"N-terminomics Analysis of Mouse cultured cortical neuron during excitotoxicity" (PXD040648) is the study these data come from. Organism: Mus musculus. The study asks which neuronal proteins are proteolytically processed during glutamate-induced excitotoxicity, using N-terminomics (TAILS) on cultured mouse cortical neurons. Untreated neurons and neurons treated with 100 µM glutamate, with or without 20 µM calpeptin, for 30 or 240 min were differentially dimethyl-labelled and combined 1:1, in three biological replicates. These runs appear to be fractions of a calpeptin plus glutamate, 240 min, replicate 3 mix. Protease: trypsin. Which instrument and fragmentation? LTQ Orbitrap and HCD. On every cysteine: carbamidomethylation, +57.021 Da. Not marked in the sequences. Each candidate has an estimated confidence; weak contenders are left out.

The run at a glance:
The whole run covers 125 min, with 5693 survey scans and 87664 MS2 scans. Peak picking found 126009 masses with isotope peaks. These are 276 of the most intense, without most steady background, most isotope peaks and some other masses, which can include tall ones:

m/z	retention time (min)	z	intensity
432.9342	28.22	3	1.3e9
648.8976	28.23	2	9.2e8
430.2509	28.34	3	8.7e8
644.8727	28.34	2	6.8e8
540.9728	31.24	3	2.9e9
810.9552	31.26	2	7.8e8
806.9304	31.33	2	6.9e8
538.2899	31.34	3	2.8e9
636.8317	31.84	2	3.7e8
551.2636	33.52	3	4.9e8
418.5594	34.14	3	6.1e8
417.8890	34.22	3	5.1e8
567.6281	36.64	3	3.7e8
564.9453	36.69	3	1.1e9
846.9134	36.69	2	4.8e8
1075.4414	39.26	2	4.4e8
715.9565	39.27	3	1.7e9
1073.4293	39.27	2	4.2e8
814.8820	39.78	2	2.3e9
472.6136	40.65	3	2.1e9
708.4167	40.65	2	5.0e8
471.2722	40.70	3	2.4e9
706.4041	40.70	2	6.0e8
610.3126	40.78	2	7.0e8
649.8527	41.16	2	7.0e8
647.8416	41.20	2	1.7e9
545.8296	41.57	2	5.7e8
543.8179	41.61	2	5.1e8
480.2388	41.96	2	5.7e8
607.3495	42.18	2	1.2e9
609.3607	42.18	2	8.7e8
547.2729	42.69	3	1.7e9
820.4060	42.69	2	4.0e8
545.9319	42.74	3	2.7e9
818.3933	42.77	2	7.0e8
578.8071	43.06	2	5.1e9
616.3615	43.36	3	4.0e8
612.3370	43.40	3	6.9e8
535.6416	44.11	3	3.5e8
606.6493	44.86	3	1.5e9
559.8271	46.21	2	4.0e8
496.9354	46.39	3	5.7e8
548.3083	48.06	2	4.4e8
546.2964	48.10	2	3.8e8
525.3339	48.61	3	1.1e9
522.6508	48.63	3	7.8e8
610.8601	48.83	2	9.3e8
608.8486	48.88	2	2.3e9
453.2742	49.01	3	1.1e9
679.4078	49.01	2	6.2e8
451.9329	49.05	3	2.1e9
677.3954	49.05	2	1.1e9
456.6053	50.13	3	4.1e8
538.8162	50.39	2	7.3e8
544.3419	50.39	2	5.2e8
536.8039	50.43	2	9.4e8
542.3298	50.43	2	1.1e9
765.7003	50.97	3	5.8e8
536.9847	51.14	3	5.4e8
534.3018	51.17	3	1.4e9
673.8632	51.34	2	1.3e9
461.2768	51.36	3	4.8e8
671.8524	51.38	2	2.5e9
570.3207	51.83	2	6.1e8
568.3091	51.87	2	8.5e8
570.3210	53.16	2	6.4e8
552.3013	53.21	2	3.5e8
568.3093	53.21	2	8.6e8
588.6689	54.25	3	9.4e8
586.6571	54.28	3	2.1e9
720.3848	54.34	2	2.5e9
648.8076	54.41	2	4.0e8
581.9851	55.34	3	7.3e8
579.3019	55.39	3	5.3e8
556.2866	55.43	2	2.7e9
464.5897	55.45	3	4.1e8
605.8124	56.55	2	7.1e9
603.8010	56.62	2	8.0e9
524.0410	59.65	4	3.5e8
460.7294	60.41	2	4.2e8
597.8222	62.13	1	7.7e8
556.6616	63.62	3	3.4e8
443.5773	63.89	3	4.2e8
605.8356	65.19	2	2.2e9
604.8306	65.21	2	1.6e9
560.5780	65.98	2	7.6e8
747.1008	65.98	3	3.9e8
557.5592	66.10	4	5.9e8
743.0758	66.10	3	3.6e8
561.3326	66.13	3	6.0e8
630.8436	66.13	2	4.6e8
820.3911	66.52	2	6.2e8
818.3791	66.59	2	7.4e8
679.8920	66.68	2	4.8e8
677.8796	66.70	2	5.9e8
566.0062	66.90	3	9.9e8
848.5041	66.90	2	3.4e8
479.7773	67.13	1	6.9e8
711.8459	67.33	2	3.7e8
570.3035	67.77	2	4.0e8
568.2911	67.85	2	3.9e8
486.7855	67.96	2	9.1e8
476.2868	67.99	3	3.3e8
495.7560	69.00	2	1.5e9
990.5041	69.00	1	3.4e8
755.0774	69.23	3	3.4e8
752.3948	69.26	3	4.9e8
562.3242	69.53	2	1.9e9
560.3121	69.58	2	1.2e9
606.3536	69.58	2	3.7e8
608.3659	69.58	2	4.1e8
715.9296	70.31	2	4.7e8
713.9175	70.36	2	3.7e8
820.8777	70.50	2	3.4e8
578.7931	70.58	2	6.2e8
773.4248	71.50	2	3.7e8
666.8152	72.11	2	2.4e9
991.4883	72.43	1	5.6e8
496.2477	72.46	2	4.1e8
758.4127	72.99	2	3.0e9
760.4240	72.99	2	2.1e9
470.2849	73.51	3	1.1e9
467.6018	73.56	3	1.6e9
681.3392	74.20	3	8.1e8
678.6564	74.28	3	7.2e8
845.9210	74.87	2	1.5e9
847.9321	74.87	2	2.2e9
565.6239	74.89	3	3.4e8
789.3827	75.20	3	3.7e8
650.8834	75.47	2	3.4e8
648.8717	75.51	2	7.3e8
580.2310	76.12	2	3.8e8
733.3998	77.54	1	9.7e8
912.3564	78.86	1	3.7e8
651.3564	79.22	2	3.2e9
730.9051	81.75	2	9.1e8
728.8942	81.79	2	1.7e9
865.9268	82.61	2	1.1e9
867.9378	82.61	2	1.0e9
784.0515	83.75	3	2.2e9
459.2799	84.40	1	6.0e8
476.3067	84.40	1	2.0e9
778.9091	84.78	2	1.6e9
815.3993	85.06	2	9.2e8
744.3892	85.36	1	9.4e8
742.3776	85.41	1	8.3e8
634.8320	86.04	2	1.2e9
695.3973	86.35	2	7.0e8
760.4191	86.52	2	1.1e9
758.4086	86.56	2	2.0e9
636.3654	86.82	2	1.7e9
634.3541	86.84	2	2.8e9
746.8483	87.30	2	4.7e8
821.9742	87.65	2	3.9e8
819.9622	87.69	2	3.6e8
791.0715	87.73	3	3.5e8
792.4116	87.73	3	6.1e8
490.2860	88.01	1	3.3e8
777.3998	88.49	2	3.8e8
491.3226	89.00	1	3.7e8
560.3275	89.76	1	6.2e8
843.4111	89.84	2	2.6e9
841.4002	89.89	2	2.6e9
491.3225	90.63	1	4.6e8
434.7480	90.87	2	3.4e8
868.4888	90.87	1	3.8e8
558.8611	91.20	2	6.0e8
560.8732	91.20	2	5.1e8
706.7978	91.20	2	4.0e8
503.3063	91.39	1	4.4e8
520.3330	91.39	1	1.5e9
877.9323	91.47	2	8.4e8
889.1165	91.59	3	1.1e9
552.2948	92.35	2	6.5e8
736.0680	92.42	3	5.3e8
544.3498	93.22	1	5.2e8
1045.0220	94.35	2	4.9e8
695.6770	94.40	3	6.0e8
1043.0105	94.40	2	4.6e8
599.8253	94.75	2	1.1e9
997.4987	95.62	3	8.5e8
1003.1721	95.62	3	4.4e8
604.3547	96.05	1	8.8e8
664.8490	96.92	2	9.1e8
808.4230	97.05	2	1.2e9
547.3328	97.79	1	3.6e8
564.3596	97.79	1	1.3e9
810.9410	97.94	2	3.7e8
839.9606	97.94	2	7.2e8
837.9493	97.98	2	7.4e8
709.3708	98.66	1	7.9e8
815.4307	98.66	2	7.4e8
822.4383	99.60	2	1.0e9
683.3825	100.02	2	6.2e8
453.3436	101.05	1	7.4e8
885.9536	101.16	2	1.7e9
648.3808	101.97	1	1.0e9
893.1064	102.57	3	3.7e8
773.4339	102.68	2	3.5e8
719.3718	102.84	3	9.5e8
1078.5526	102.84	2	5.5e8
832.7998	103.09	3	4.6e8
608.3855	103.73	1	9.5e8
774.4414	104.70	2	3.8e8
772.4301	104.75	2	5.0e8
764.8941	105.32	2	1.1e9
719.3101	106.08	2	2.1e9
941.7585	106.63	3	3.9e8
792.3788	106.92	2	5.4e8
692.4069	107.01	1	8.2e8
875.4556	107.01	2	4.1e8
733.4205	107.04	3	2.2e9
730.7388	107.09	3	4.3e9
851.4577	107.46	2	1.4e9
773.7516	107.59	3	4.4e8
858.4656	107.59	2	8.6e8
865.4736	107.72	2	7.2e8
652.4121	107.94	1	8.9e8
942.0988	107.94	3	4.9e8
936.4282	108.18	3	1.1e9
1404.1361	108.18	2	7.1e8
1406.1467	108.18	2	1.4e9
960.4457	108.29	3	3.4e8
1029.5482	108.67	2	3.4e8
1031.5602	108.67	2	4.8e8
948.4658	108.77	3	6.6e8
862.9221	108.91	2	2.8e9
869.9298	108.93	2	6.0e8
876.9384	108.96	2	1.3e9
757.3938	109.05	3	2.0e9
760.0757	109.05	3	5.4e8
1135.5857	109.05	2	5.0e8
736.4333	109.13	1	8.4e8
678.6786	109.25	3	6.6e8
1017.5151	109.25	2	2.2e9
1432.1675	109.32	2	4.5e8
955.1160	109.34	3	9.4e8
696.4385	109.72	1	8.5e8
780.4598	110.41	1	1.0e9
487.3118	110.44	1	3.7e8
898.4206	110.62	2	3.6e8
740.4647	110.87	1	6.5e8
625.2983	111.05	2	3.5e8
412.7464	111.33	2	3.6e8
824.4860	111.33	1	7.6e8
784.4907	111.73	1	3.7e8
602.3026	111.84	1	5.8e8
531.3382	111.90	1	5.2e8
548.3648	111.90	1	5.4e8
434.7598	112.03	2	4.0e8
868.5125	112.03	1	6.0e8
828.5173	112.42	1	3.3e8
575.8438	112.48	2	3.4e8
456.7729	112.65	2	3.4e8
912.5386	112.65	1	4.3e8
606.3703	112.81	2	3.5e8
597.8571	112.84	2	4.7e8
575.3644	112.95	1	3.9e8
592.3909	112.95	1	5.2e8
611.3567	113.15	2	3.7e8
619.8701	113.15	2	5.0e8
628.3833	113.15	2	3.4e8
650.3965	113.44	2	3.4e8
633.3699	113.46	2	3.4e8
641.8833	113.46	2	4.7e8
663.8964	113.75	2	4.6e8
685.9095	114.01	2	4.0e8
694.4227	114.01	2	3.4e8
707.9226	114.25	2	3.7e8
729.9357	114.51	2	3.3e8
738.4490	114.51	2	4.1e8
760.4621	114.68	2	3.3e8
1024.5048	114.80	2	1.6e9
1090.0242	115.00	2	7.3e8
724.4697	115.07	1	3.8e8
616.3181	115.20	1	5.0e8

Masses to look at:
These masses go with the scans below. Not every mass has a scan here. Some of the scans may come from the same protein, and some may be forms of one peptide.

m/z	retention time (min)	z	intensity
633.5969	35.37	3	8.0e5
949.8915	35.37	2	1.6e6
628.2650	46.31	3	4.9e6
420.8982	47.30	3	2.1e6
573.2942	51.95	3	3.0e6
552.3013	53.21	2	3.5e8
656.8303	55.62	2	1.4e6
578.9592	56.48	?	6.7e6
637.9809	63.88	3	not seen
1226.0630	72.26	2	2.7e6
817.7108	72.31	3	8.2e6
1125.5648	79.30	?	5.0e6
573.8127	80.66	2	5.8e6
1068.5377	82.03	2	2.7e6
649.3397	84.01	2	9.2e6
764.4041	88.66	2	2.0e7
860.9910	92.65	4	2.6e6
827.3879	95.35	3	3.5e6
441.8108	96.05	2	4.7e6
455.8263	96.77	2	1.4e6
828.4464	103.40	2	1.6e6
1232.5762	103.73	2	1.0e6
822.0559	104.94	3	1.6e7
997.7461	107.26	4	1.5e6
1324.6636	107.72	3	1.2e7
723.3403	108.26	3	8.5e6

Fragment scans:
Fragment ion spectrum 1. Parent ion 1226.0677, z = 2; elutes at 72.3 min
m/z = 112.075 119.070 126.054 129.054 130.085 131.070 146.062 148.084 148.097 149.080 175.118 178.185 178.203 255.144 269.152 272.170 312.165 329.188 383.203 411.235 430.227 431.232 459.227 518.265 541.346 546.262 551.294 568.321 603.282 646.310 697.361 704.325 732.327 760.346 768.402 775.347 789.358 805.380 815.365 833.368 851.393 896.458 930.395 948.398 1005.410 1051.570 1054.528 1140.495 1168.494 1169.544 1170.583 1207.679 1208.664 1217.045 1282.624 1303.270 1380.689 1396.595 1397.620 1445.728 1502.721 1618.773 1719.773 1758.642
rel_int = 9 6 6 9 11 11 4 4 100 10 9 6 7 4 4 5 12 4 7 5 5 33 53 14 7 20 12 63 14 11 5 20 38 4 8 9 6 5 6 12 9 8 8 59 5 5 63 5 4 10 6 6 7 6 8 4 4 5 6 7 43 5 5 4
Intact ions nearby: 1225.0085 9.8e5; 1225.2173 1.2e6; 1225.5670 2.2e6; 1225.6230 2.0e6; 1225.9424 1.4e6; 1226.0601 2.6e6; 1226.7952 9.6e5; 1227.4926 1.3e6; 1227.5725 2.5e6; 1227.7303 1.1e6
Assignments:
mz,ion
1054.528,y11
568.321,y6
1502.721,y15
833.368,b15-H2O^2+
551.294,y6-NH3
312.165,y3-NH3
1169.544,y12
175.118,y1
1282.624,b11
896.458,y9
768.402,y8
383.203,y4-NH3
1445.728,y14
1397.620,b12
430.227,int. EK[Dimethyl]SG
697.361,y7
272.170,y2
329.188,y3
255.144,y2-NH3
First choice: [Dimethyl]-M[Oxidation]EK[Dimethyl]SGETNGYLDGTQAEPAAGPR
Match confidence: 0.90
Lower-ranked matches: n/a
Source protein: Neutral amino acid transporter A (Slc1a4, O35874)

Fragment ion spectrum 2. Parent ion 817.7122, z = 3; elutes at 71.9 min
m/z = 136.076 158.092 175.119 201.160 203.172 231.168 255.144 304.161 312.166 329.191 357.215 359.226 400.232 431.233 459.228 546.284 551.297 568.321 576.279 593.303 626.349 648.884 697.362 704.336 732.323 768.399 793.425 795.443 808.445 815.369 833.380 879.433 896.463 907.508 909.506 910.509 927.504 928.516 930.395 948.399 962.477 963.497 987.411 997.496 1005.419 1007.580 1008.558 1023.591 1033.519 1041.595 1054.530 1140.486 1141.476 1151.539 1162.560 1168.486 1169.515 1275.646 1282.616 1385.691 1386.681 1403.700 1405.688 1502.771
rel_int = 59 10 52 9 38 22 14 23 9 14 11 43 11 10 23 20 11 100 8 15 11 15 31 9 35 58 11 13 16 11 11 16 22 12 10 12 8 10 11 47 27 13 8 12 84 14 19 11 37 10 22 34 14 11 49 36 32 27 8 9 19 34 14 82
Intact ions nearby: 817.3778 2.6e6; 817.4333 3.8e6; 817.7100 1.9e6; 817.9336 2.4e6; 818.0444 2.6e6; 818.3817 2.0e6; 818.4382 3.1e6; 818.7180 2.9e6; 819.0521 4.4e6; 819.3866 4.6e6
The same neutral mass as scan 1, in a different charge state and at about the same time. Shared peaks include that scan's y1, y3, y6, y7, y8, y9 and y11.
Assignments:
mz,ion
568.321,y6
136.076,immonium Y
768.399,y8
175.119,y1
1169.515,b10
697.362,y7
896.463,y9
1054.530,y11
879.433,y9-NH3
255.144,y2-NH3
329.191,y3
551.297,y6-NH3
400.232,y4
833.380,b15-H2O^2+
1151.539,y12-H2O
158.092,y1-NH3
312.166,y3-NH3
576.279,y12-H2O^2+
First choice: [Dimethyl]-M[Oxidation]EK[Dimethyl]SGETNGYLDGTQAEPAAGPR
Match confidence: 0.90
Lower-ranked matches: n/a
Source protein: Neutral amino acid transporter A (Slc1a4, O35874)

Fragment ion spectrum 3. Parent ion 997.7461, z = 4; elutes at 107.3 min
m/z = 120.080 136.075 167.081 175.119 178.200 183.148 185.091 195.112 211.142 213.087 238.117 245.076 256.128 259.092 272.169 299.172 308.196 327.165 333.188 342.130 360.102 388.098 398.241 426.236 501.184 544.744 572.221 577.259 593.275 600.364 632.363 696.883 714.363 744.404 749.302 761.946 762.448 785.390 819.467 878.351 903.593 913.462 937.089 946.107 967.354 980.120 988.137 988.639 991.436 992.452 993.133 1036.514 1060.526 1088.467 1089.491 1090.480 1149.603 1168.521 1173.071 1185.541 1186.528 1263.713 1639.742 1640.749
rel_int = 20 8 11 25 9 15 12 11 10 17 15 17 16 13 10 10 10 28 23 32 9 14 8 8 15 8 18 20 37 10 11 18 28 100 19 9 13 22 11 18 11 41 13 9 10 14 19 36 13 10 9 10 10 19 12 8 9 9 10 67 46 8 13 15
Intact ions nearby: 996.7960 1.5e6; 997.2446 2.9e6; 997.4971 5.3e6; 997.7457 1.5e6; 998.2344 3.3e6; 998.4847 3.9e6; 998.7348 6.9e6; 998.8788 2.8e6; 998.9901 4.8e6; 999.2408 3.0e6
Assignments:
mz,ion
1185.541,y11
593.275,y11^2+
342.130,int. PDE
327.165,int. PSAA
175.119,y1
333.188,y3
577.259,y5
749.302,y7
878.351,y8
256.128,int. PSA
1640.749,y15 M+1
238.117,int. PSA-H2O
1639.742,y15
991.436,y9
308.196,int. IPP
1168.521,y11-NH3
360.102,int. DED
544.744,y10^2+
426.236,int. PSAAV
First choice: [Dimethyl:2H(4)]-M[Oxidation]IK[Dimethyl:2H(4)]LGLGIDEDEVTAEEPSAAVPDEIPPLEGDEDASR
Match confidence: 0.40
Lower-ranked matches: n/a
Source protein: Heat shock protein HSP 90-beta (Hsp90ab1, P11499), if the peptide is right

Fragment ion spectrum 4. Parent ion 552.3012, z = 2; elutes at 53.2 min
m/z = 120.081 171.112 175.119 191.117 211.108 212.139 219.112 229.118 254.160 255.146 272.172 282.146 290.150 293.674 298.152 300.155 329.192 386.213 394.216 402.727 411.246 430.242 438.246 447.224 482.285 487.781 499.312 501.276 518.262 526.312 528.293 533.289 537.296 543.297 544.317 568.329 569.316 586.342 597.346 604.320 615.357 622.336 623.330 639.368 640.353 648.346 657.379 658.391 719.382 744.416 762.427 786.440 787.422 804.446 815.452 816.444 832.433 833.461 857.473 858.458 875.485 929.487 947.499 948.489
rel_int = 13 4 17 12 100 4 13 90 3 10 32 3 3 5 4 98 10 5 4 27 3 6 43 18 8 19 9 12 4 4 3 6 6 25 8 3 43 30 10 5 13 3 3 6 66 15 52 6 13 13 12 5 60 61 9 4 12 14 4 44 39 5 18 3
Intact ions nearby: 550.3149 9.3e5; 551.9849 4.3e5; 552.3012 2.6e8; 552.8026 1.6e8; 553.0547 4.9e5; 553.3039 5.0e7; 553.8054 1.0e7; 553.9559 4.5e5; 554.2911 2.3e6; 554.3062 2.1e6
Assignments:
mz,ion
211.108,b2-H2O
300.155,b3
229.118,b2
640.353,y6-NH3
804.446,y7
787.422,y7-NH3
657.379,y6
858.458,y8-NH3
569.316,y5-NH3
438.246,y8^2+
875.485,y8
272.172,y2
586.342,y5
402.727,y7^2+
543.297,p-H2O^2+
487.781,y9^2+
447.224,b4
175.119,y1
120.081,immonium F
219.112,int. AF
191.117,int. AF-CO
832.433,b8
329.192,y6^2+
255.146,y2-NH3
499.312,y4
482.285,y4-NH3
639.368,y6-H2O
386.213,int. ASAR
786.440,y7-H2O
929.487,b9
293.674,y5^2+
857.473,y8-H2O
518.262,b5
171.112,int. VA
394.216,y7-NH3^2+
411.246,y3-NH3
568.329,y5-H2O
282.146,b3-H2O
254.160,y2-H2O
290.150,int. AFA
First choice: [Acetyl]-SVAFASARPR
Match confidence: 0.99
Lower-ranked matches: n/a
Source protein: Calcium-responsive transactivator (Ss18l1, Q8BW22)

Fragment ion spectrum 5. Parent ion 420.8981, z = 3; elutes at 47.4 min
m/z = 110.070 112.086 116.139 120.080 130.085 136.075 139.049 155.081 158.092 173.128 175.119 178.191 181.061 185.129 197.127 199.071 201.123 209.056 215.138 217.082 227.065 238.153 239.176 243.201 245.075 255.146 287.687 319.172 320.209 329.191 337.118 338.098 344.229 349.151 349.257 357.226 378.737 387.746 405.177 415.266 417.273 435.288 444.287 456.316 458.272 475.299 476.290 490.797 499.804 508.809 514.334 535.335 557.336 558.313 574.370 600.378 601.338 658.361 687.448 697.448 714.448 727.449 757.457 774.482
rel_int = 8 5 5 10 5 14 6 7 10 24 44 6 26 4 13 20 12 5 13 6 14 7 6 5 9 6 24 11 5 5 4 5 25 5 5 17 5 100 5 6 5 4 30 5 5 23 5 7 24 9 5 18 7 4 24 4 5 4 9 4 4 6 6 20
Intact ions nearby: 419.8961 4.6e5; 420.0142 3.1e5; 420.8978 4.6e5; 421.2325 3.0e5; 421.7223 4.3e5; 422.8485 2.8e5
Assignments:
mz,ion
387.746,y7^2+
175.119,y1
444.287,y8^2+
344.229,y6^2+
287.687,y5^2+
499.804,y9-H2O^2+
574.370,y5
173.128,int. LS-CO
475.299,y4
774.482,y7
227.065,b2-H2O
201.123,int. LS
319.172,y3
158.092,y1-NH3
508.809,y9^2+
687.448,y6
245.075,b2
557.336,y5-NH3
238.153,y4^2+
757.457,y7-NH3
217.082,a2
378.737,y7-H2O^2+
112.086,immonium R-NH3
456.316,int. SLVK[Dimethyl]
458.272,y4-NH3
First choice: EDELSLVK[Dimethyl]GSR
Match confidence: 0.90
Lower-ranked matches: n/a
Source protein: Cytoplasmic protein NCK2 (Nck2, O55033)

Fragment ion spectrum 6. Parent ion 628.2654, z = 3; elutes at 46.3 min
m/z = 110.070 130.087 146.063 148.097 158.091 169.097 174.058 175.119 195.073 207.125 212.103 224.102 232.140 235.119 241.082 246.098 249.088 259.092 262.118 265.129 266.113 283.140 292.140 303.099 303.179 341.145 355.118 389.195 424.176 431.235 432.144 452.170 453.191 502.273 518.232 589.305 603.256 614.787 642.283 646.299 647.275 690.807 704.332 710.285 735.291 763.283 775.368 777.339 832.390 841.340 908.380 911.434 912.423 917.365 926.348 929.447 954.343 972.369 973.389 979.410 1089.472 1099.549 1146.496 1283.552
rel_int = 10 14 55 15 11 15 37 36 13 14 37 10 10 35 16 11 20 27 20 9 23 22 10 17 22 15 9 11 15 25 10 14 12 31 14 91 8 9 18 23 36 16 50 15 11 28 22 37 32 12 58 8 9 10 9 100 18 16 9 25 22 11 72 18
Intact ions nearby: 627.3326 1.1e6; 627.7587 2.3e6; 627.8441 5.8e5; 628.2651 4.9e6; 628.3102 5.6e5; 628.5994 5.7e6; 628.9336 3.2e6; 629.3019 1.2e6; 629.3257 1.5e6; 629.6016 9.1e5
Assignments:
mz,ion
929.447,y10
589.305,y6
1146.496,y12
146.063,a1
704.332,y7
174.058,b1
175.119,y1
235.119,int. PH
832.390,y9
502.273,y5
259.092,int. EE
431.235,y4
1089.472,y11
303.179,y3
775.368,y8
642.283,y13^2+
1283.552,y13
954.343,b8
303.099,b2
241.082,int. EE-H2O
690.807,y14^2+
169.097,int. AP
341.145,int. PGAD
452.170,int. PHGC
207.125,int. PH-CO
158.091,y1-NH3
110.070,immonium H
232.140,y2
292.140,int. PHG
432.144,b3
912.423,y10-NH3
355.118,int. HGC
926.348,a8
911.434,y10-H2O
First choice: [Acetyl]-MEEAPHGCPGADSAQAGR
Match confidence: 0.99
Lower-ranked matches: n/a
Source protein: Cytosolic Fe-S cluster assembly factor NUBP1 (Nubp1, Q9R060)

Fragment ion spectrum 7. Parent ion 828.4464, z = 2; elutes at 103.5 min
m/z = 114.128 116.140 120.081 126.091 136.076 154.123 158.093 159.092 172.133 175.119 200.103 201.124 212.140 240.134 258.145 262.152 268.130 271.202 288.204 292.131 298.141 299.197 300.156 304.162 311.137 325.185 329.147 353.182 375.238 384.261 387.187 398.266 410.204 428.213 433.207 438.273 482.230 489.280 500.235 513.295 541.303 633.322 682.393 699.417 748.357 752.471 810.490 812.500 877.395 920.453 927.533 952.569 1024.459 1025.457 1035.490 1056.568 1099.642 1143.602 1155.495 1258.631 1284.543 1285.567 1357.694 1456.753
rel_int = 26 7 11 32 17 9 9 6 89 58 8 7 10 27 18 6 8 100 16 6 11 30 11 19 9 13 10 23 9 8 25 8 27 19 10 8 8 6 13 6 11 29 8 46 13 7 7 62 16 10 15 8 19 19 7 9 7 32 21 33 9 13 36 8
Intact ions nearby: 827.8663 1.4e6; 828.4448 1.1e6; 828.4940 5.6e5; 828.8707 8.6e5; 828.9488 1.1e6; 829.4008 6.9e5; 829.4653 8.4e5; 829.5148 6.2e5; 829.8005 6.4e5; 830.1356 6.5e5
Assignments:
mz,ion
812.500,y7
175.119,y1
699.417,y6
1357.694,y12
1258.631,y11
1143.602,y10
927.533,y8
325.185,int. PLN
1056.568,y9
158.093,y1-NH3
375.238,y3
682.393,y6-NH3
438.273,int. LPLN
489.280,y4
262.152,y2
First choice: KGIVDSEDLPLNISR
Match confidence: 0.90
Lower-ranked matches: n/a
Source protein: Uncharacterized protein (Q922F6)

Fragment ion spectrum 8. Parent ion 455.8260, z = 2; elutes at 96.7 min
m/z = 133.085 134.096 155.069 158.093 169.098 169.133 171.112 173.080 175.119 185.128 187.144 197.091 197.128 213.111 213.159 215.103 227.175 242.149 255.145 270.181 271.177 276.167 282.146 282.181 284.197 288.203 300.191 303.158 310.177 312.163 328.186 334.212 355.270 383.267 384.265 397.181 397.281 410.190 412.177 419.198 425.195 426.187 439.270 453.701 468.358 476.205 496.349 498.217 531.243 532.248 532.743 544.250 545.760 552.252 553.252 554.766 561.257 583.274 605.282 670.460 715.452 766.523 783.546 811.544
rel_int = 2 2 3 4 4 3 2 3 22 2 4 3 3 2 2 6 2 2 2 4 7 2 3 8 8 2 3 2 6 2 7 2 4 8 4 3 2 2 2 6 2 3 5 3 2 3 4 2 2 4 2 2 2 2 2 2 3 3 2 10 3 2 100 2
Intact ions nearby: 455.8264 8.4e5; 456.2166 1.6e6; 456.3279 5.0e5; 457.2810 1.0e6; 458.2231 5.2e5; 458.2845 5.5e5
Assignments:
mz,ion
783.546,y7
175.119,y1
670.460,y6
383.267,int. LGLV
284.197,int. LGL
271.177,y2-NH3
384.265,y3-NH3
158.093,y1-NH3
270.181,int. GLV
766.523,y7-NH3
227.175,int. LL
288.203,y2
171.112,int. LG
213.159,int. LV
First choice: [Dimethyl]-VLGLVLLR
Match confidence: 0.90
Lower-ranked matches: n/a
Source protein: Small nuclear ribonucleoprotein-associated protein B (Snrpb, P27048) (or a close relative)

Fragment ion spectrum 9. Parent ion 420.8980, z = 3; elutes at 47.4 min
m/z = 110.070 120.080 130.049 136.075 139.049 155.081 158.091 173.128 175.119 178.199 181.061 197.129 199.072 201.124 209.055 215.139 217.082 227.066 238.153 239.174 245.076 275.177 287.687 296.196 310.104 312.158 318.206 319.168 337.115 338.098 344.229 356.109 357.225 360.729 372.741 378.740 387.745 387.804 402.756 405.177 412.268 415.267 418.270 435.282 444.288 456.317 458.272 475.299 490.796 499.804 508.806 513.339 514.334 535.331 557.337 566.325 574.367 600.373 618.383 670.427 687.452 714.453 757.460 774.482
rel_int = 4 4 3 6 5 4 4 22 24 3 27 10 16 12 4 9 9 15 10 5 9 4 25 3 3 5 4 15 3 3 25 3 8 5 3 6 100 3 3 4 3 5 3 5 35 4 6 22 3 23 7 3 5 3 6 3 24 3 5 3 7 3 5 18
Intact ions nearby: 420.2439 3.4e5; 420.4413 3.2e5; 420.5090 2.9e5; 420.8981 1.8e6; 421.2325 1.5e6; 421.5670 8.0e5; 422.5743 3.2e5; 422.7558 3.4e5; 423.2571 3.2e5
The same precursor as scan 5 and at about the same time. The peaks in common include scan 5's y5, y5^2+, y6, y6^2+, y7, y7^2+, y8^2+ and y9^2+.
Assignments:
mz,ion
387.745,y7^2+
444.288,y8^2+
344.229,y6^2+
287.687,y5^2+
574.367,y5
175.119,y1
499.804,y9-H2O^2+
475.299,y4
173.128,int. LS-CO
774.482,y7
227.066,b2-H2O
201.124,int. LS
238.153,y4^2+
217.082,a2
245.076,b2
687.452,y6
508.806,y9^2+
557.337,y5-NH3
378.740,y7-H2O^2+
458.272,y4-NH3
435.282,y8-H2O^2+
757.460,y7-NH3
158.091,y1-NH3
456.317,int. SLVK[Dimethyl]
566.325,y10^2+
356.109,b3-H2O
670.427,y6-NH3
First choice: EDELSLVK[Dimethyl]GSR
Match confidence: 0.90
Lower-ranked matches: n/a
Source protein: Cytoplasmic protein NCK2 (Nck2, O55033)

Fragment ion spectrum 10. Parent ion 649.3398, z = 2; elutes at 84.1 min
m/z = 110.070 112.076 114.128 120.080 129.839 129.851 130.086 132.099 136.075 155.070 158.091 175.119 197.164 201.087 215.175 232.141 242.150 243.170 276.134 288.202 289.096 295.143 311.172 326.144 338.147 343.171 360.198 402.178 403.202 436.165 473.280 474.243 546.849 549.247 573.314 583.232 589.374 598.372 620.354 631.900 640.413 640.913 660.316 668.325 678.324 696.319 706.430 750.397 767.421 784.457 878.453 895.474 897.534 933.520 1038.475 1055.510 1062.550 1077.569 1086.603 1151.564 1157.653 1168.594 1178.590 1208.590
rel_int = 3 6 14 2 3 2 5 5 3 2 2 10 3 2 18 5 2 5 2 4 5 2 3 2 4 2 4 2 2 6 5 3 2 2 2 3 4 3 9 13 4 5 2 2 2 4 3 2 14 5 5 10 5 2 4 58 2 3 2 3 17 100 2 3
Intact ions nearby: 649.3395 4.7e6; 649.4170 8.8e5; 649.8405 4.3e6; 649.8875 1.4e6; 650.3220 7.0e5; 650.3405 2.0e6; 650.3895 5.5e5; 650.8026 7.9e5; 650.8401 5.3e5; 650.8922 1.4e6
Assignments:
mz,ion
1168.594,y9
1055.510,y8
215.175,a2
767.421,y6
175.119,y1
895.474,y7
620.354,y5
436.165,int. CQF
473.280,y4
289.096,int. CQ
130.086,b1
232.141,y2
243.170,b2
878.453,y7-NH3
1038.475,y8-NH3
360.198,y3
583.232,int. CQFF
1151.564,y9-NH3
403.202,b3
402.178,int. ICQ
158.091,y1-NH3
120.080,immonium F
549.247,int. ICQF
750.397,y6-NH3
678.324,b5
295.143,int. FF
660.316,b5-H2O
343.171,y3-NH3
242.150,int. LQ
276.134,int. QF
First choice: [Dimethyl]-TICQFFLQGR
Match confidence: 0.90
Lower-ranked matches: n/a
Source protein: Nucleoporin NUP42 (Nup42, Q8CIC2)

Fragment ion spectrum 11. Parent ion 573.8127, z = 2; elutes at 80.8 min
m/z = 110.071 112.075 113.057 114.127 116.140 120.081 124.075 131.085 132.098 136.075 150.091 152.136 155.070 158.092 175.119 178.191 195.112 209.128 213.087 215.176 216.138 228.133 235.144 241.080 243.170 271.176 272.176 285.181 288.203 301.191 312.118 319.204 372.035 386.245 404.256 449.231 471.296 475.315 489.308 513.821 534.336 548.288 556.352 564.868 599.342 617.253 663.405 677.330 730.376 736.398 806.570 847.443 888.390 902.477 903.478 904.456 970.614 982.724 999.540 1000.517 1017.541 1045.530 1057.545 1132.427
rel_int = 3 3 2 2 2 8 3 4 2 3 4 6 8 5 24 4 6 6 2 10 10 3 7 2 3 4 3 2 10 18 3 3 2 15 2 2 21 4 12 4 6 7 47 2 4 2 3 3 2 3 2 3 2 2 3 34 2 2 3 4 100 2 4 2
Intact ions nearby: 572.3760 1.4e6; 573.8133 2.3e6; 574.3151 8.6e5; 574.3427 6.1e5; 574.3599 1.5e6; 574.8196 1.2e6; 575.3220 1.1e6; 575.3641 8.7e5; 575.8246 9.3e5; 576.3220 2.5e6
Assignments:
mz,ion
1017.541,y9
904.456,y8
175.119,y1
215.176,a2
288.203,y2
548.288,y4
158.092,y1-NH3
1000.517,y9-NH3
271.176,y2-NH3
599.342,b6
847.443,y7
243.170,b2
677.330,y5
228.133,int. LGG
999.540,y9-H2O
730.376,b7
First choice: [Dimethyl]-TLGGLEMELR
Match confidence: 0.90
Lower-ranked matches: n/a
Source protein: Hypoxia up-regulated protein 1 (Hyou1, Q9JKR6)

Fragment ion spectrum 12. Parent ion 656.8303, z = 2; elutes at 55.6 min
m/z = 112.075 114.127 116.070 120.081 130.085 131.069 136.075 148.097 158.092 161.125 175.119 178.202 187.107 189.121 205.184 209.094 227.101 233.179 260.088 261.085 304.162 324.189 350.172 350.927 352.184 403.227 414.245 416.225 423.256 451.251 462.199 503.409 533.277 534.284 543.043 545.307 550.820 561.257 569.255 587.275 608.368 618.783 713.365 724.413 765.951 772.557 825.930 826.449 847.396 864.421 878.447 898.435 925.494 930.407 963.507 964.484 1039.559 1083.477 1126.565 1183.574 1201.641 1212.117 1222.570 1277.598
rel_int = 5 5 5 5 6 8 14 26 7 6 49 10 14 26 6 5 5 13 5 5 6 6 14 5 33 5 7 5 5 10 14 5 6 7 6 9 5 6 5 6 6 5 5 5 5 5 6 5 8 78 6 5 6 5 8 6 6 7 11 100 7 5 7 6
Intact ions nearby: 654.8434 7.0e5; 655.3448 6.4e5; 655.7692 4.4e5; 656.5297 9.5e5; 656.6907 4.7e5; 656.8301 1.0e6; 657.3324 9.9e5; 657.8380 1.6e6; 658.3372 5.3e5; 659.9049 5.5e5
Assignments:
mz,ion
1183.574,y10
864.421,y7
175.119,y1
462.199,int. PSNY
136.075,immonium Y
350.172,b3
187.107,b2
1126.565,y9
963.507,y8
847.396,y7-NH3
158.092,y1-NH3
304.162,y2
130.085,b1
403.227,y3
First choice: [Dimethyl]-TGYVPSNYVER
Match confidence: 0.90
Lower-ranked matches: n/a
Source protein: Cytoplasmic protein NCK2 (Nck2, O55033)

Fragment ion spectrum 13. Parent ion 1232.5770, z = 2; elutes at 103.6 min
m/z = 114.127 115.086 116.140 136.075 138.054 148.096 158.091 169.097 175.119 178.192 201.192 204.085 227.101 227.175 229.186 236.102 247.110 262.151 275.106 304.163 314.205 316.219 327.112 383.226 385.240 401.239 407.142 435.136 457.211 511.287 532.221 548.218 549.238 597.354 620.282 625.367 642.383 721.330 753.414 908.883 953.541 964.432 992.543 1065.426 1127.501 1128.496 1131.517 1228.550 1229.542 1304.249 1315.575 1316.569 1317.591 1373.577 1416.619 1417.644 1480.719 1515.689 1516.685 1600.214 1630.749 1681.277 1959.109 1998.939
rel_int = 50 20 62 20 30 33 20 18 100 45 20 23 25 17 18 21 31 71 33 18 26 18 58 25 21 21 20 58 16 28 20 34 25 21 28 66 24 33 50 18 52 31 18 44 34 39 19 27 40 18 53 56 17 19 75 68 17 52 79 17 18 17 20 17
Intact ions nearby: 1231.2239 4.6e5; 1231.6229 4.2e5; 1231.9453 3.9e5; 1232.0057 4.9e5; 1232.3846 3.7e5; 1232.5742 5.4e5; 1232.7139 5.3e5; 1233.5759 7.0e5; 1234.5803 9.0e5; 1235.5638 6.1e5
Assignments:
mz,ion
175.119,y1
1516.685,y13 M+1
1416.619,y12
1316.569,y11 M+1
1315.575,y11
1515.689,y13
1128.496,y9 M+1
1127.501,y9
721.330,y6
964.432,y8
620.282,y5
1228.550,y10
314.205,int. IVT
401.239,int. IVTS
136.075,immonium Y
158.091,y1-NH3
532.221,y4-NH3
304.163,y2
First choice: [Dimethyl:2H(4)]-LVSSPCCIVTSTYGWTANMER
Match confidence: 0.90
Lower-ranked matches: n/a
Source protein: Heat shock protein HSP 90-beta (Hsp90ab1, P11499)

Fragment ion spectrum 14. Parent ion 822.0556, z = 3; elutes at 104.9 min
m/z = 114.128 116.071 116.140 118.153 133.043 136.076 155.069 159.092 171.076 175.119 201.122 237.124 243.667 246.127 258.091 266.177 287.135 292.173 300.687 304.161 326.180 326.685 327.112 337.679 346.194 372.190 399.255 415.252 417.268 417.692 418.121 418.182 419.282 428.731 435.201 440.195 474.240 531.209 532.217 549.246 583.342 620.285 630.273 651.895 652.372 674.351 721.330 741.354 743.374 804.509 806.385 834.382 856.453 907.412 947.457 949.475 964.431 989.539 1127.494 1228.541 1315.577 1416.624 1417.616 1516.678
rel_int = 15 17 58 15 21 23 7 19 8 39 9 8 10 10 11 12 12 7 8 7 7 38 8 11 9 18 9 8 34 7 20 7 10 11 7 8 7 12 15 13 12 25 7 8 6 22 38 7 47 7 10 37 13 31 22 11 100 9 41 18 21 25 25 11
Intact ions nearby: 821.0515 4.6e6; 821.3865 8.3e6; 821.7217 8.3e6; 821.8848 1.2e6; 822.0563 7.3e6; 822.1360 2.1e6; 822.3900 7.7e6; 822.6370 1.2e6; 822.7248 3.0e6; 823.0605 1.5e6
The same neutral mass as scan 13, in a different charge state. The peaks in common include that scan's y2, y5, y6, y8, y9, y10, y11 and y12.
Assignments:
mz,ion
964.431,y8
1127.494,y9
175.119,y1
721.330,y6
907.412,y7
620.285,y5
1417.616,y12 M+1
1416.624,y12
136.076,immonium Y
133.043,immonium C(cam)
1315.577,y11
418.121,int. PCC
159.092,immonium W
1228.541,y10
118.153,a1
532.217,y4-NH3
549.246,y4
287.135,y2-NH3
531.209,int. PCCI
949.475,b8
258.091,int. PC
806.385,y14-NH3^2+
419.282,b4
201.122,int. VT
630.273,int. PCCIV
474.240,int. CIVT
304.161,y2
435.201,y3
First choice: [Dimethyl:2H(4)]-LVSSPCCIVTSTYGWTANMER
Match confidence: 0.90
Lower-ranked matches: n/a
Source protein: Heat shock protein HSP 90-beta (Hsp90ab1, P11499)

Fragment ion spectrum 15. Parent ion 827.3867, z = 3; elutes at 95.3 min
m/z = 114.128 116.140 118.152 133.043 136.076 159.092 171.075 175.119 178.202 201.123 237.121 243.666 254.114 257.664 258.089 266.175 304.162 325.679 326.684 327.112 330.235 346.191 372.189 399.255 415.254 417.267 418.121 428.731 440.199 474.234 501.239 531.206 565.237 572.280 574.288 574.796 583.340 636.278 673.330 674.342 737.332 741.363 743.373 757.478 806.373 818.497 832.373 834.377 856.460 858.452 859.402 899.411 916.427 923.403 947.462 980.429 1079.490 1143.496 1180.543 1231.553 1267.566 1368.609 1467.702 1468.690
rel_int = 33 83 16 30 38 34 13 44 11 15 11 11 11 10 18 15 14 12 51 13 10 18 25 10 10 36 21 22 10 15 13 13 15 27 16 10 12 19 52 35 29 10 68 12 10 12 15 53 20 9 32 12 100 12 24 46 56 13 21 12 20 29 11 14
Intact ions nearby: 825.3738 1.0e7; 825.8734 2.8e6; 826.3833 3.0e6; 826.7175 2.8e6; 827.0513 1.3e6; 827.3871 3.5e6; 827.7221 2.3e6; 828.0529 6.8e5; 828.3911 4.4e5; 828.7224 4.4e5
Assignments:
mz,ion
916.427,y8-CH4SO
1079.490,y9-CH4SO
673.330,y6-CH4SO
980.429,y8
175.119,y1
136.076,immonium Y
159.092,immonium W
859.402,y7-CH4SO
133.043,immonium C(cam)
737.332,y6
572.280,y5-CH4SO
1180.543,y10-CH4SO
1267.566,y11-CH4SO
636.278,y5
118.152,a1
565.237,y4
304.162,y2
501.239,y4-CH4SO
1143.496,y9
923.403,y7
First choice: [Dimethyl:2H(4)]-LVSSPCCIVTSTYGWTANM[Oxidation]ER
Match confidence: 0.40
Lower-ranked matches: n/a
Source protein: Heat shock protein HSP 90-beta (Hsp90ab1, P11499), if the peptide is right

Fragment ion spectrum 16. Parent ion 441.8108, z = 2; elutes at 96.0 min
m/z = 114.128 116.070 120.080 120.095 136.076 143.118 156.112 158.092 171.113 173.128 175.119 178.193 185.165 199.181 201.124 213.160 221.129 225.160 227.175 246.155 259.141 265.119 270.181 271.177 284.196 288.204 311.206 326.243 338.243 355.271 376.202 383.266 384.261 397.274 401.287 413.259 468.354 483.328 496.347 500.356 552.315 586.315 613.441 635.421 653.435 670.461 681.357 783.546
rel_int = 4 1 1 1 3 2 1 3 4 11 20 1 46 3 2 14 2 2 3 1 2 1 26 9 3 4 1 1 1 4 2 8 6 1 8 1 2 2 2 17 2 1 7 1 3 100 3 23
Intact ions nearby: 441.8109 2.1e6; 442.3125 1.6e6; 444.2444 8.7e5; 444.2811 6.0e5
Relative to scan 8, the neutral mass is about 28.03 Da lighter. Shared peaks include scan 8's y1, y2, y6 and y7.
Assignments:
mz,ion
670.461,y6
185.165,a2
270.181,b3
783.546,y7
175.119,y1
500.356,y4
213.160,b2
271.177,y2-NH3
401.287,y3
383.266,b4
613.441,y5
384.261,y3-NH3
355.271,a4
171.113,int. LG
288.204,y2
284.196,int. LGL
158.092,y1-NH3
227.175,int. LL
199.181,int. LL-CO
653.435,y6-NH3
143.118,int. LG-CO
483.328,y4-NH3
326.243,int. LVL
First choice: VLGLVLLR
Match confidence: 0.99
Lower-ranked matches: n/a
Source protein: Small nuclear ribonucleoprotein-associated protein B (Snrpb, P27048) (or a close relative)

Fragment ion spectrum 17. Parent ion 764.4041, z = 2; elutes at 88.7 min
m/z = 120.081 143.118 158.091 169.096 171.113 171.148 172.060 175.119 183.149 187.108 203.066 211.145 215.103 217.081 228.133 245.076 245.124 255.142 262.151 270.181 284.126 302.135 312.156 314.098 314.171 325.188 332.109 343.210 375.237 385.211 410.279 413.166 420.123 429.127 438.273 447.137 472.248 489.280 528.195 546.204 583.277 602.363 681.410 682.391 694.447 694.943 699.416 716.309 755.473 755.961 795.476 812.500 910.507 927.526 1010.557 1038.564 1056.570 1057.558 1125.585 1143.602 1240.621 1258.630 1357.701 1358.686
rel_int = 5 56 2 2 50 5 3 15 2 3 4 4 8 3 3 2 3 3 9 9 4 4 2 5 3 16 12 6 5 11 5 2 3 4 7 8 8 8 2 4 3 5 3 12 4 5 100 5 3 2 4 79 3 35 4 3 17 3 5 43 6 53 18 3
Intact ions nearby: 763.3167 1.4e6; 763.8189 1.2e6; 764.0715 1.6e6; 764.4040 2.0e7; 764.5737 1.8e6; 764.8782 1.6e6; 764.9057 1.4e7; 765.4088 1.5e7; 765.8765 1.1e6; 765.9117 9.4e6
Compared with scan 7, this peptide measures about 128.08 Da lighter. Shared peaks include scan 7's y4, y6, y7, y8, y9, y10, y11 and y12.
Assignments:
mz,ion
699.416,y6
812.500,y7
143.118,a2
1258.630,y11
171.113,b2
1143.602,y10
927.526,y8
1357.701,y12
1056.570,y9
325.188,int. PLN
175.119,y1
332.109,int. DSE
682.391,y6-NH3
385.211,b4
262.151,y2
270.181,b3
447.137,int. DSED
489.280,y4
215.103,int. VD
438.273,int. LPLN
1240.621,y11-H2O
716.309,b7
314.098,int. DSE-H2O
602.363,y5
1125.585,y10-H2O
375.237,y3
302.135,int. VDS
795.476,y7-NH3
284.126,int. VDS-H2O
211.145,int. LP
203.066,int. DS
1038.564,y9-H2O
217.081,int. SE
245.124,y2-NH3
681.410,y6-H2O
187.108,int. VD-CO
228.133,int. LN
583.277,b6-H2O
910.507,y8-NH3
158.091,y1-NH3
183.149,int. LP-CO
245.076,int. ED
First choice: GIVDSEDLPLNISR
Match confidence: 0.99
Lower-ranked matches: n/a
Source protein: Uncharacterized protein (Q922F6)

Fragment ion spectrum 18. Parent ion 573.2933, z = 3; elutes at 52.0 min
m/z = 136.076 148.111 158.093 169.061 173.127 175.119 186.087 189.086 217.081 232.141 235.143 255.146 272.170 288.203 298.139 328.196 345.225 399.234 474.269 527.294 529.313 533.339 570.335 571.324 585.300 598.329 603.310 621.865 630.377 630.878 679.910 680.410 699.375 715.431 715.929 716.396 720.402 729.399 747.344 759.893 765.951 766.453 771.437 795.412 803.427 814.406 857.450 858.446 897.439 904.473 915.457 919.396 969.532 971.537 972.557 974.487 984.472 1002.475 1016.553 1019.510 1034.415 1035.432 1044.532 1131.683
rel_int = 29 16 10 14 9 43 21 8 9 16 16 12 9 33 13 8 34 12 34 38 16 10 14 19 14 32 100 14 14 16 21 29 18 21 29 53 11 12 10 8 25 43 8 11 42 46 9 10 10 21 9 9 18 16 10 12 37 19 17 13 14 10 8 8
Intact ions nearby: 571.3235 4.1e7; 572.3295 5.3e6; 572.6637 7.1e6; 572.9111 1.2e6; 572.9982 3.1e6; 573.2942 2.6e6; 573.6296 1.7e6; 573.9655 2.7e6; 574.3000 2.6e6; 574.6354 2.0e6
Assignments:
mz,ion
603.310,y5
716.396,y6
814.406,b7
175.119,y1
803.427,y7
527.294,b4
984.472,b9-H2O
474.269,y4
345.225,y3
598.329,b5
904.473,y8
1002.475,b9
699.375,b6
232.141,y2
570.335,a5
585.300,y5-H2O
1019.510,y9
399.234,b3
974.487,a9
255.146,b4-H2O^2+
897.439,b8-H2O
158.093,y1-NH3
217.081,int. TD
915.457,b8
272.170,a2
189.086,int. TS
328.196,y3-NH3
First choice: R[Dimethyl]DVQATDTSIEELGR
Match confidence: 0.85
Lower-ranked matches: n/a
Source protein: Stomatin-like protein 2, mitochondrial (Stoml2, Q99JB2)

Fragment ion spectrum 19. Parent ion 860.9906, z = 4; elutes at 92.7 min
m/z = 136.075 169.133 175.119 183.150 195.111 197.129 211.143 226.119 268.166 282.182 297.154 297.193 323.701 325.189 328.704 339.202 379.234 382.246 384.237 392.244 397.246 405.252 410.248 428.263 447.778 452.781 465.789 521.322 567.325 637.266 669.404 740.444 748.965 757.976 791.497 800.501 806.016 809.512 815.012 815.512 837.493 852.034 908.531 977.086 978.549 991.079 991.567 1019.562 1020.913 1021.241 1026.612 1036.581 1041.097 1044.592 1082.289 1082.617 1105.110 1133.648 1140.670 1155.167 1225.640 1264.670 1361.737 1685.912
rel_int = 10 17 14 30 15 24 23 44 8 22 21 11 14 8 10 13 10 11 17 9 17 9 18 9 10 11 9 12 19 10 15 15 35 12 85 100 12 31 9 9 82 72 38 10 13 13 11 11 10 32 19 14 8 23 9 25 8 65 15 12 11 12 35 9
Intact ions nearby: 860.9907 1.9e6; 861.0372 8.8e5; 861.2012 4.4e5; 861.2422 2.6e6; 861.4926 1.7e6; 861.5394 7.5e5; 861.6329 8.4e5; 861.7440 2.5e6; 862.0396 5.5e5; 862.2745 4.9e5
Assignments:
mz,ion
837.493,y9
1133.648,y12
226.119,int. PAG
908.531,y10
1361.737,y14
1021.241,y34^3+ M+1
1082.617,y36^3+ M+1
197.129,b2
1044.592,y35^3+
282.182,int. PLA
297.154,int. PQA
567.325,y12^2+
410.248,y4-H2O
384.237,int. GR[Dimethyl]AA
169.133,a2
740.444,y8
669.404,y7
175.119,y1
1036.581,y11
339.202,int. PLAG
991.079,b23^2+
1264.670,y13
1019.562,y11-NH3
1020.913,y34^3+
1685.912,y18
1082.289,y36^3+
428.263,y4
268.166,int. PGI
325.189,int. GPGI
First choice: VPLAGAAGGPGIGR[Dimethyl]AAGR[Dimethyl]GIPAGVPMPQAPAGLAGPVR
Match confidence: 0.30
Lower-ranked matches: n/a
Source protein: Small nuclear ribonucleoprotein-associated protein B (Snrpb, P27048), if the peptide is right

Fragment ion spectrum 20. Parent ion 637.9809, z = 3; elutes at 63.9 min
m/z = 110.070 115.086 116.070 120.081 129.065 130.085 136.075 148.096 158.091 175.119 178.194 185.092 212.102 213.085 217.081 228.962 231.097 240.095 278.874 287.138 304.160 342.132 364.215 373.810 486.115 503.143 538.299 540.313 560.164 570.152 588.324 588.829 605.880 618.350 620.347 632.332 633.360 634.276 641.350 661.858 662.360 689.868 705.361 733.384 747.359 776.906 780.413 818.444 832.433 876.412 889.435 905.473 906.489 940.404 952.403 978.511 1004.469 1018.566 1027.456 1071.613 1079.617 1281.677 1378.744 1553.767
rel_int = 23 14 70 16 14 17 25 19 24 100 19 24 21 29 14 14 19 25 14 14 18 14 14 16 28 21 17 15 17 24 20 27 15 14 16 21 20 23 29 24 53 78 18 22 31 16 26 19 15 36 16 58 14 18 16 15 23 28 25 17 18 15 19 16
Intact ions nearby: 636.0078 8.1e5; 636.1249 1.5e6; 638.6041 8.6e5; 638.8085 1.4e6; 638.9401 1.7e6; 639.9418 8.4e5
Assignments:
mz,ion
175.119,y1
689.868,y13^2+
116.070,a1
213.085,b2-H2O
158.091,y1-NH3
733.384,y14^2+
632.332,y12-H2O^2+
231.097,b2
1079.617,y10
120.081,immonium F
776.906,y15^2+
540.313,y10^2+
1281.677,y12
342.132,b3-H2O
First choice: [Dimethyl]-DSESSPSDFSVSLK[Dimethyl]ASGR
Match confidence: 0.40
Lower-ranked matches: n/a
Source protein: Cytoplasmic protein NCK2 (Nck2, O55033), if the peptide is right

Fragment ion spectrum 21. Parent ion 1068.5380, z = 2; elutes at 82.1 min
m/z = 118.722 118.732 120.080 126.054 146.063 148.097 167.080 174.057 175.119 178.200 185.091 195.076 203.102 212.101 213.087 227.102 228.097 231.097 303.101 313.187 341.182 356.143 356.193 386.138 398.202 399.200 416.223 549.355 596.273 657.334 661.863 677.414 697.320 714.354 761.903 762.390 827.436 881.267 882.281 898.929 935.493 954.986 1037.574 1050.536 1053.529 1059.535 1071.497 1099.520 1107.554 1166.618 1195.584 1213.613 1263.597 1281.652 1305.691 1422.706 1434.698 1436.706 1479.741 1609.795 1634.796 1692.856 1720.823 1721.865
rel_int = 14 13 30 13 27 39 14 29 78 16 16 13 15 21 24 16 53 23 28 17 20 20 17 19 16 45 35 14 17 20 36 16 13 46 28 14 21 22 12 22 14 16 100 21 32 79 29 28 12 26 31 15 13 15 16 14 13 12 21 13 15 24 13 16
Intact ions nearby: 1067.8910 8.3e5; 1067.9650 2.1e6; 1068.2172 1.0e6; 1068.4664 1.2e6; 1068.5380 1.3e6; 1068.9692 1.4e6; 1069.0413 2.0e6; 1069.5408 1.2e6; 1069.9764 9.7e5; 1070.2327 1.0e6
Assignments:
mz,ion
1037.574,y11
1059.535,p-H2O^2+
175.119,y1
228.097,b2
714.354,y8
399.200,y4-NH3
661.863,y13^2+
416.223,y4
761.903,y15^2+
1166.618,y12
212.101,int. GPG
1479.741,b14
827.436,y9
341.182,b3
657.334,y7
596.273,b6-H2O
313.187,a3
398.202,b4
185.091,int. SP
1305.691,y13-NH3
227.102,int. EP
1721.865,y17-NH3
954.986,y19^2+
1634.796,y16-NH3
1422.706,b13
167.080,int. SP-H2O
697.320,y8-NH3
First choice: [Acetyl]-ANLGSEAEREPLLGPGSPGSR
Match confidence: 0.99
Lower-ranked matches: n/a
Source protein: Major facilitator superfamily domain-containing protein 8 (Mfsd8, Q8BH31)

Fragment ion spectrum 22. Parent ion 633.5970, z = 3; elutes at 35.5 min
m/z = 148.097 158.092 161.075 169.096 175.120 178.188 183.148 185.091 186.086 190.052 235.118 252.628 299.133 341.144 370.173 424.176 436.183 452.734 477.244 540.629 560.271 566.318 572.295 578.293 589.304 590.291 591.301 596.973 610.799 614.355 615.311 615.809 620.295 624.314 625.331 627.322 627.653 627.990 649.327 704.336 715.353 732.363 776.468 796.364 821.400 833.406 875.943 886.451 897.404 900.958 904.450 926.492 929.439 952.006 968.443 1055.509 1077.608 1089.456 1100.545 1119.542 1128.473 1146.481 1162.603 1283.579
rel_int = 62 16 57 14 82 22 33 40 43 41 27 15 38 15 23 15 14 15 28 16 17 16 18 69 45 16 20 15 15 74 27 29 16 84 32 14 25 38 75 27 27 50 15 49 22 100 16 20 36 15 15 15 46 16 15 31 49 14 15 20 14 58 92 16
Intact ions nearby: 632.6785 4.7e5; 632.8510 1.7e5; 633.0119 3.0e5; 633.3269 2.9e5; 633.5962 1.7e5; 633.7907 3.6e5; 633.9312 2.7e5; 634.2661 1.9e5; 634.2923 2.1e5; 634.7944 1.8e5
Against scan 6, this peptide measures about 15.99 Da heavier. The peaks in common include that scan's y1, y6, y7, y10, y11, y12 and y13. Moved by the same mass: that scan's b1 to 190.052.
Assignments:
mz,ion
175.120,y1
1146.481,y12
929.439,y10
589.304,y6
190.052,b1
704.336,y7
1283.579,y13
158.092,y1-NH3
1089.456,y11
1128.473,y12-H2O
First choice: [Acetyl]-M[Oxidation]EEAPHGCPGADSAQAGR
Match confidence: 0.90
Lower-ranked matches: n/a
Source protein: Cytosolic Fe-S cluster assembly factor NUBP1 (Nubp1, Q9R060)

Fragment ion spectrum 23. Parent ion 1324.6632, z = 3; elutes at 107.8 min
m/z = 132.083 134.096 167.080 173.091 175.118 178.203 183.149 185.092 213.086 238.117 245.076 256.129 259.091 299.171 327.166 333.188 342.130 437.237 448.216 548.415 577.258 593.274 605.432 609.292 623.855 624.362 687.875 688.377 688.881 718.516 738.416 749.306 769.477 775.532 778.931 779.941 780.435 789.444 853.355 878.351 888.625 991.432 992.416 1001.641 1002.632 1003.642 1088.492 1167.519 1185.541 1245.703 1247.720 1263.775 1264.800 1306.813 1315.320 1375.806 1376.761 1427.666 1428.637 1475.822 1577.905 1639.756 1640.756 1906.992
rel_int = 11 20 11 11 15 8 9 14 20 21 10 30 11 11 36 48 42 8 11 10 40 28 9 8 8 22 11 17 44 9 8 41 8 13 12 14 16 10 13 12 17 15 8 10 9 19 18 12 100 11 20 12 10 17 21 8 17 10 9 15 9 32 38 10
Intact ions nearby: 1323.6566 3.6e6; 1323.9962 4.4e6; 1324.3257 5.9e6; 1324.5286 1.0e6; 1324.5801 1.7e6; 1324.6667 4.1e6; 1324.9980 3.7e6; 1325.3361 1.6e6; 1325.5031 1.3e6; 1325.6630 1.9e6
Assignments:
mz,ion
1185.541,y11
333.188,y3
342.130,int. PDE
749.306,y7
577.258,y5
1640.756,y15 M+1
327.166,int. PSAA
1639.756,y15
256.129,int. PSA
593.274,y11^2+
238.117,int. PSA-H2O
1088.492,y10
175.118,y1
991.432,y9
878.351,y8
1167.519,y11-H2O
448.216,y4
1427.666,y13
437.237,int. EIPP
609.292,int. PPLEGD
First choice: [Dimethyl:2H(4)]-MIK[Dimethyl:2H(4)]LGLGIDEDEVTAEEPSAAVPDEIPPLEGDEDASR
Match confidence: 0.40
Lower-ranked matches: n/a
Source protein: Heat shock protein HSP 90-beta (Hsp90ab1, P11499), if the peptide is right

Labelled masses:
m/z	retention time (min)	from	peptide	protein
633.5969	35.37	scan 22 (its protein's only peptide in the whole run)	[Acetyl]-M[Oxidation]EEAPHGCPGADSAQAGR	Nubp1 (rests on one peptide)
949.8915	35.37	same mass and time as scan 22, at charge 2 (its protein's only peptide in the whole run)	[Acetyl]-M[Oxidation]EEAPHGCPGADSAQAGR	Nubp1 (rests on one peptide)
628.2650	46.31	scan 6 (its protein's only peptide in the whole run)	[Acetyl]-MEEAPHGCPGADSAQAGR	Nubp1 (rests on one peptide)
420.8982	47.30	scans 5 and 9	EDELSLVK[Dimethyl]GSR	Nck2
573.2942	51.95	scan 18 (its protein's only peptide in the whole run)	R[Dimethyl]DVQATDTSIEELGR	Stoml2 (rests on one peptide)
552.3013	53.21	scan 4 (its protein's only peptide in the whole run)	[Acetyl]-SVAFASARPR	Ss18l1 (rests on one peptide)
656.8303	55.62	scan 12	[Dimethyl]-TGYVPSNYVER	Nck2
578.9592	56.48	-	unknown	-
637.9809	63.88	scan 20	[Dimethyl]-DSESSPSDFSVSLK[Dimethyl]ASGR (only a guess)	Nck2, if the peptide is right
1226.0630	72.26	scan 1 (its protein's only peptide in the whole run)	[Dimethyl]-M[Oxidation]EK[Dimethyl]SGETNGYLDGTQAEPAAGPR	Slc1a4 (rests on one peptide)
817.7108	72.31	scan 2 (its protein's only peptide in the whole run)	[Dimethyl]-M[Oxidation]EK[Dimethyl]SGETNGYLDGTQAEPAAGPR	Slc1a4 (rests on one peptide)
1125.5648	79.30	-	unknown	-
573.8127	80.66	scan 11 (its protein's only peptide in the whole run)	[Dimethyl]-TLGGLEMELR	Hyou1 (rests on one peptide)
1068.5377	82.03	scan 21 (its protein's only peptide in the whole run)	[Acetyl]-ANLGSEAEREPLLGPGSPGSR	Mfsd8 (rests on one peptide)
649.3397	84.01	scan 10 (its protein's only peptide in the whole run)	[Dimethyl]-TICQFFLQGR	Nup42 (rests on one peptide)
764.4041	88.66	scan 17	GIVDSEDLPLNISR	Uncharacterized protein (Q922F6)
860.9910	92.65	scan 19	VPLAGAAGGPGIGR[Dimethyl]AAGR[Dimethyl]GIPAGVPMPQAPAGLAGPVR (only a guess)	Snrpb, if the peptide is right
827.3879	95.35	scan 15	[Dimethyl:2H(4)]-LVSSPCCIVTSTYGWTANM[Oxidation]ER (only a guess)	Hsp90ab1, if the peptide is right
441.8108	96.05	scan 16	VLGLVLLR	Snrpb (or a close relative)
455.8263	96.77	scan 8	[Dimethyl]-VLGLVLLR	Snrpb (or a close relative)
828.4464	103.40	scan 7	KGIVDSEDLPLNISR	Uncharacterized protein (Q922F6)
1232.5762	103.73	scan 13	[Dimethyl:2H(4)]-LVSSPCCIVTSTYGWTANMER	Hsp90ab1
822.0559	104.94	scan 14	[Dimethyl:2H(4)]-LVSSPCCIVTSTYGWTANMER	Hsp90ab1
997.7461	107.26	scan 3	[Dimethyl:2H(4)]-M[Oxidation]IK[Dimethyl:2H(4)]LGLGIDEDEVTAEEPSAAVPDEIPPLEGDEDASR (only a guess)	Hsp90ab1, if the peptide is right
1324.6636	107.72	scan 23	[Dimethyl:2H(4)]-MIK[Dimethyl:2H(4)]LGLGIDEDEVTAEEPSAAVPDEIPPLEGDEDASR (only a guess)	Hsp90ab1, if the peptide is right
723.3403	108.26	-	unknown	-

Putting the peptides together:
- Scans 5, 9 and 12: 2 peptides of Cytoplasmic protein NCK2 (Nck2, O55033). These scans cover residues 48-58 and 127-137 of its 380 residues. Scan 20 may belong here too.
- Scans 7 and 17: 2 peptides of Uncharacterized protein (Q922F6). These scans cover residues 150-164 of its 491 residues.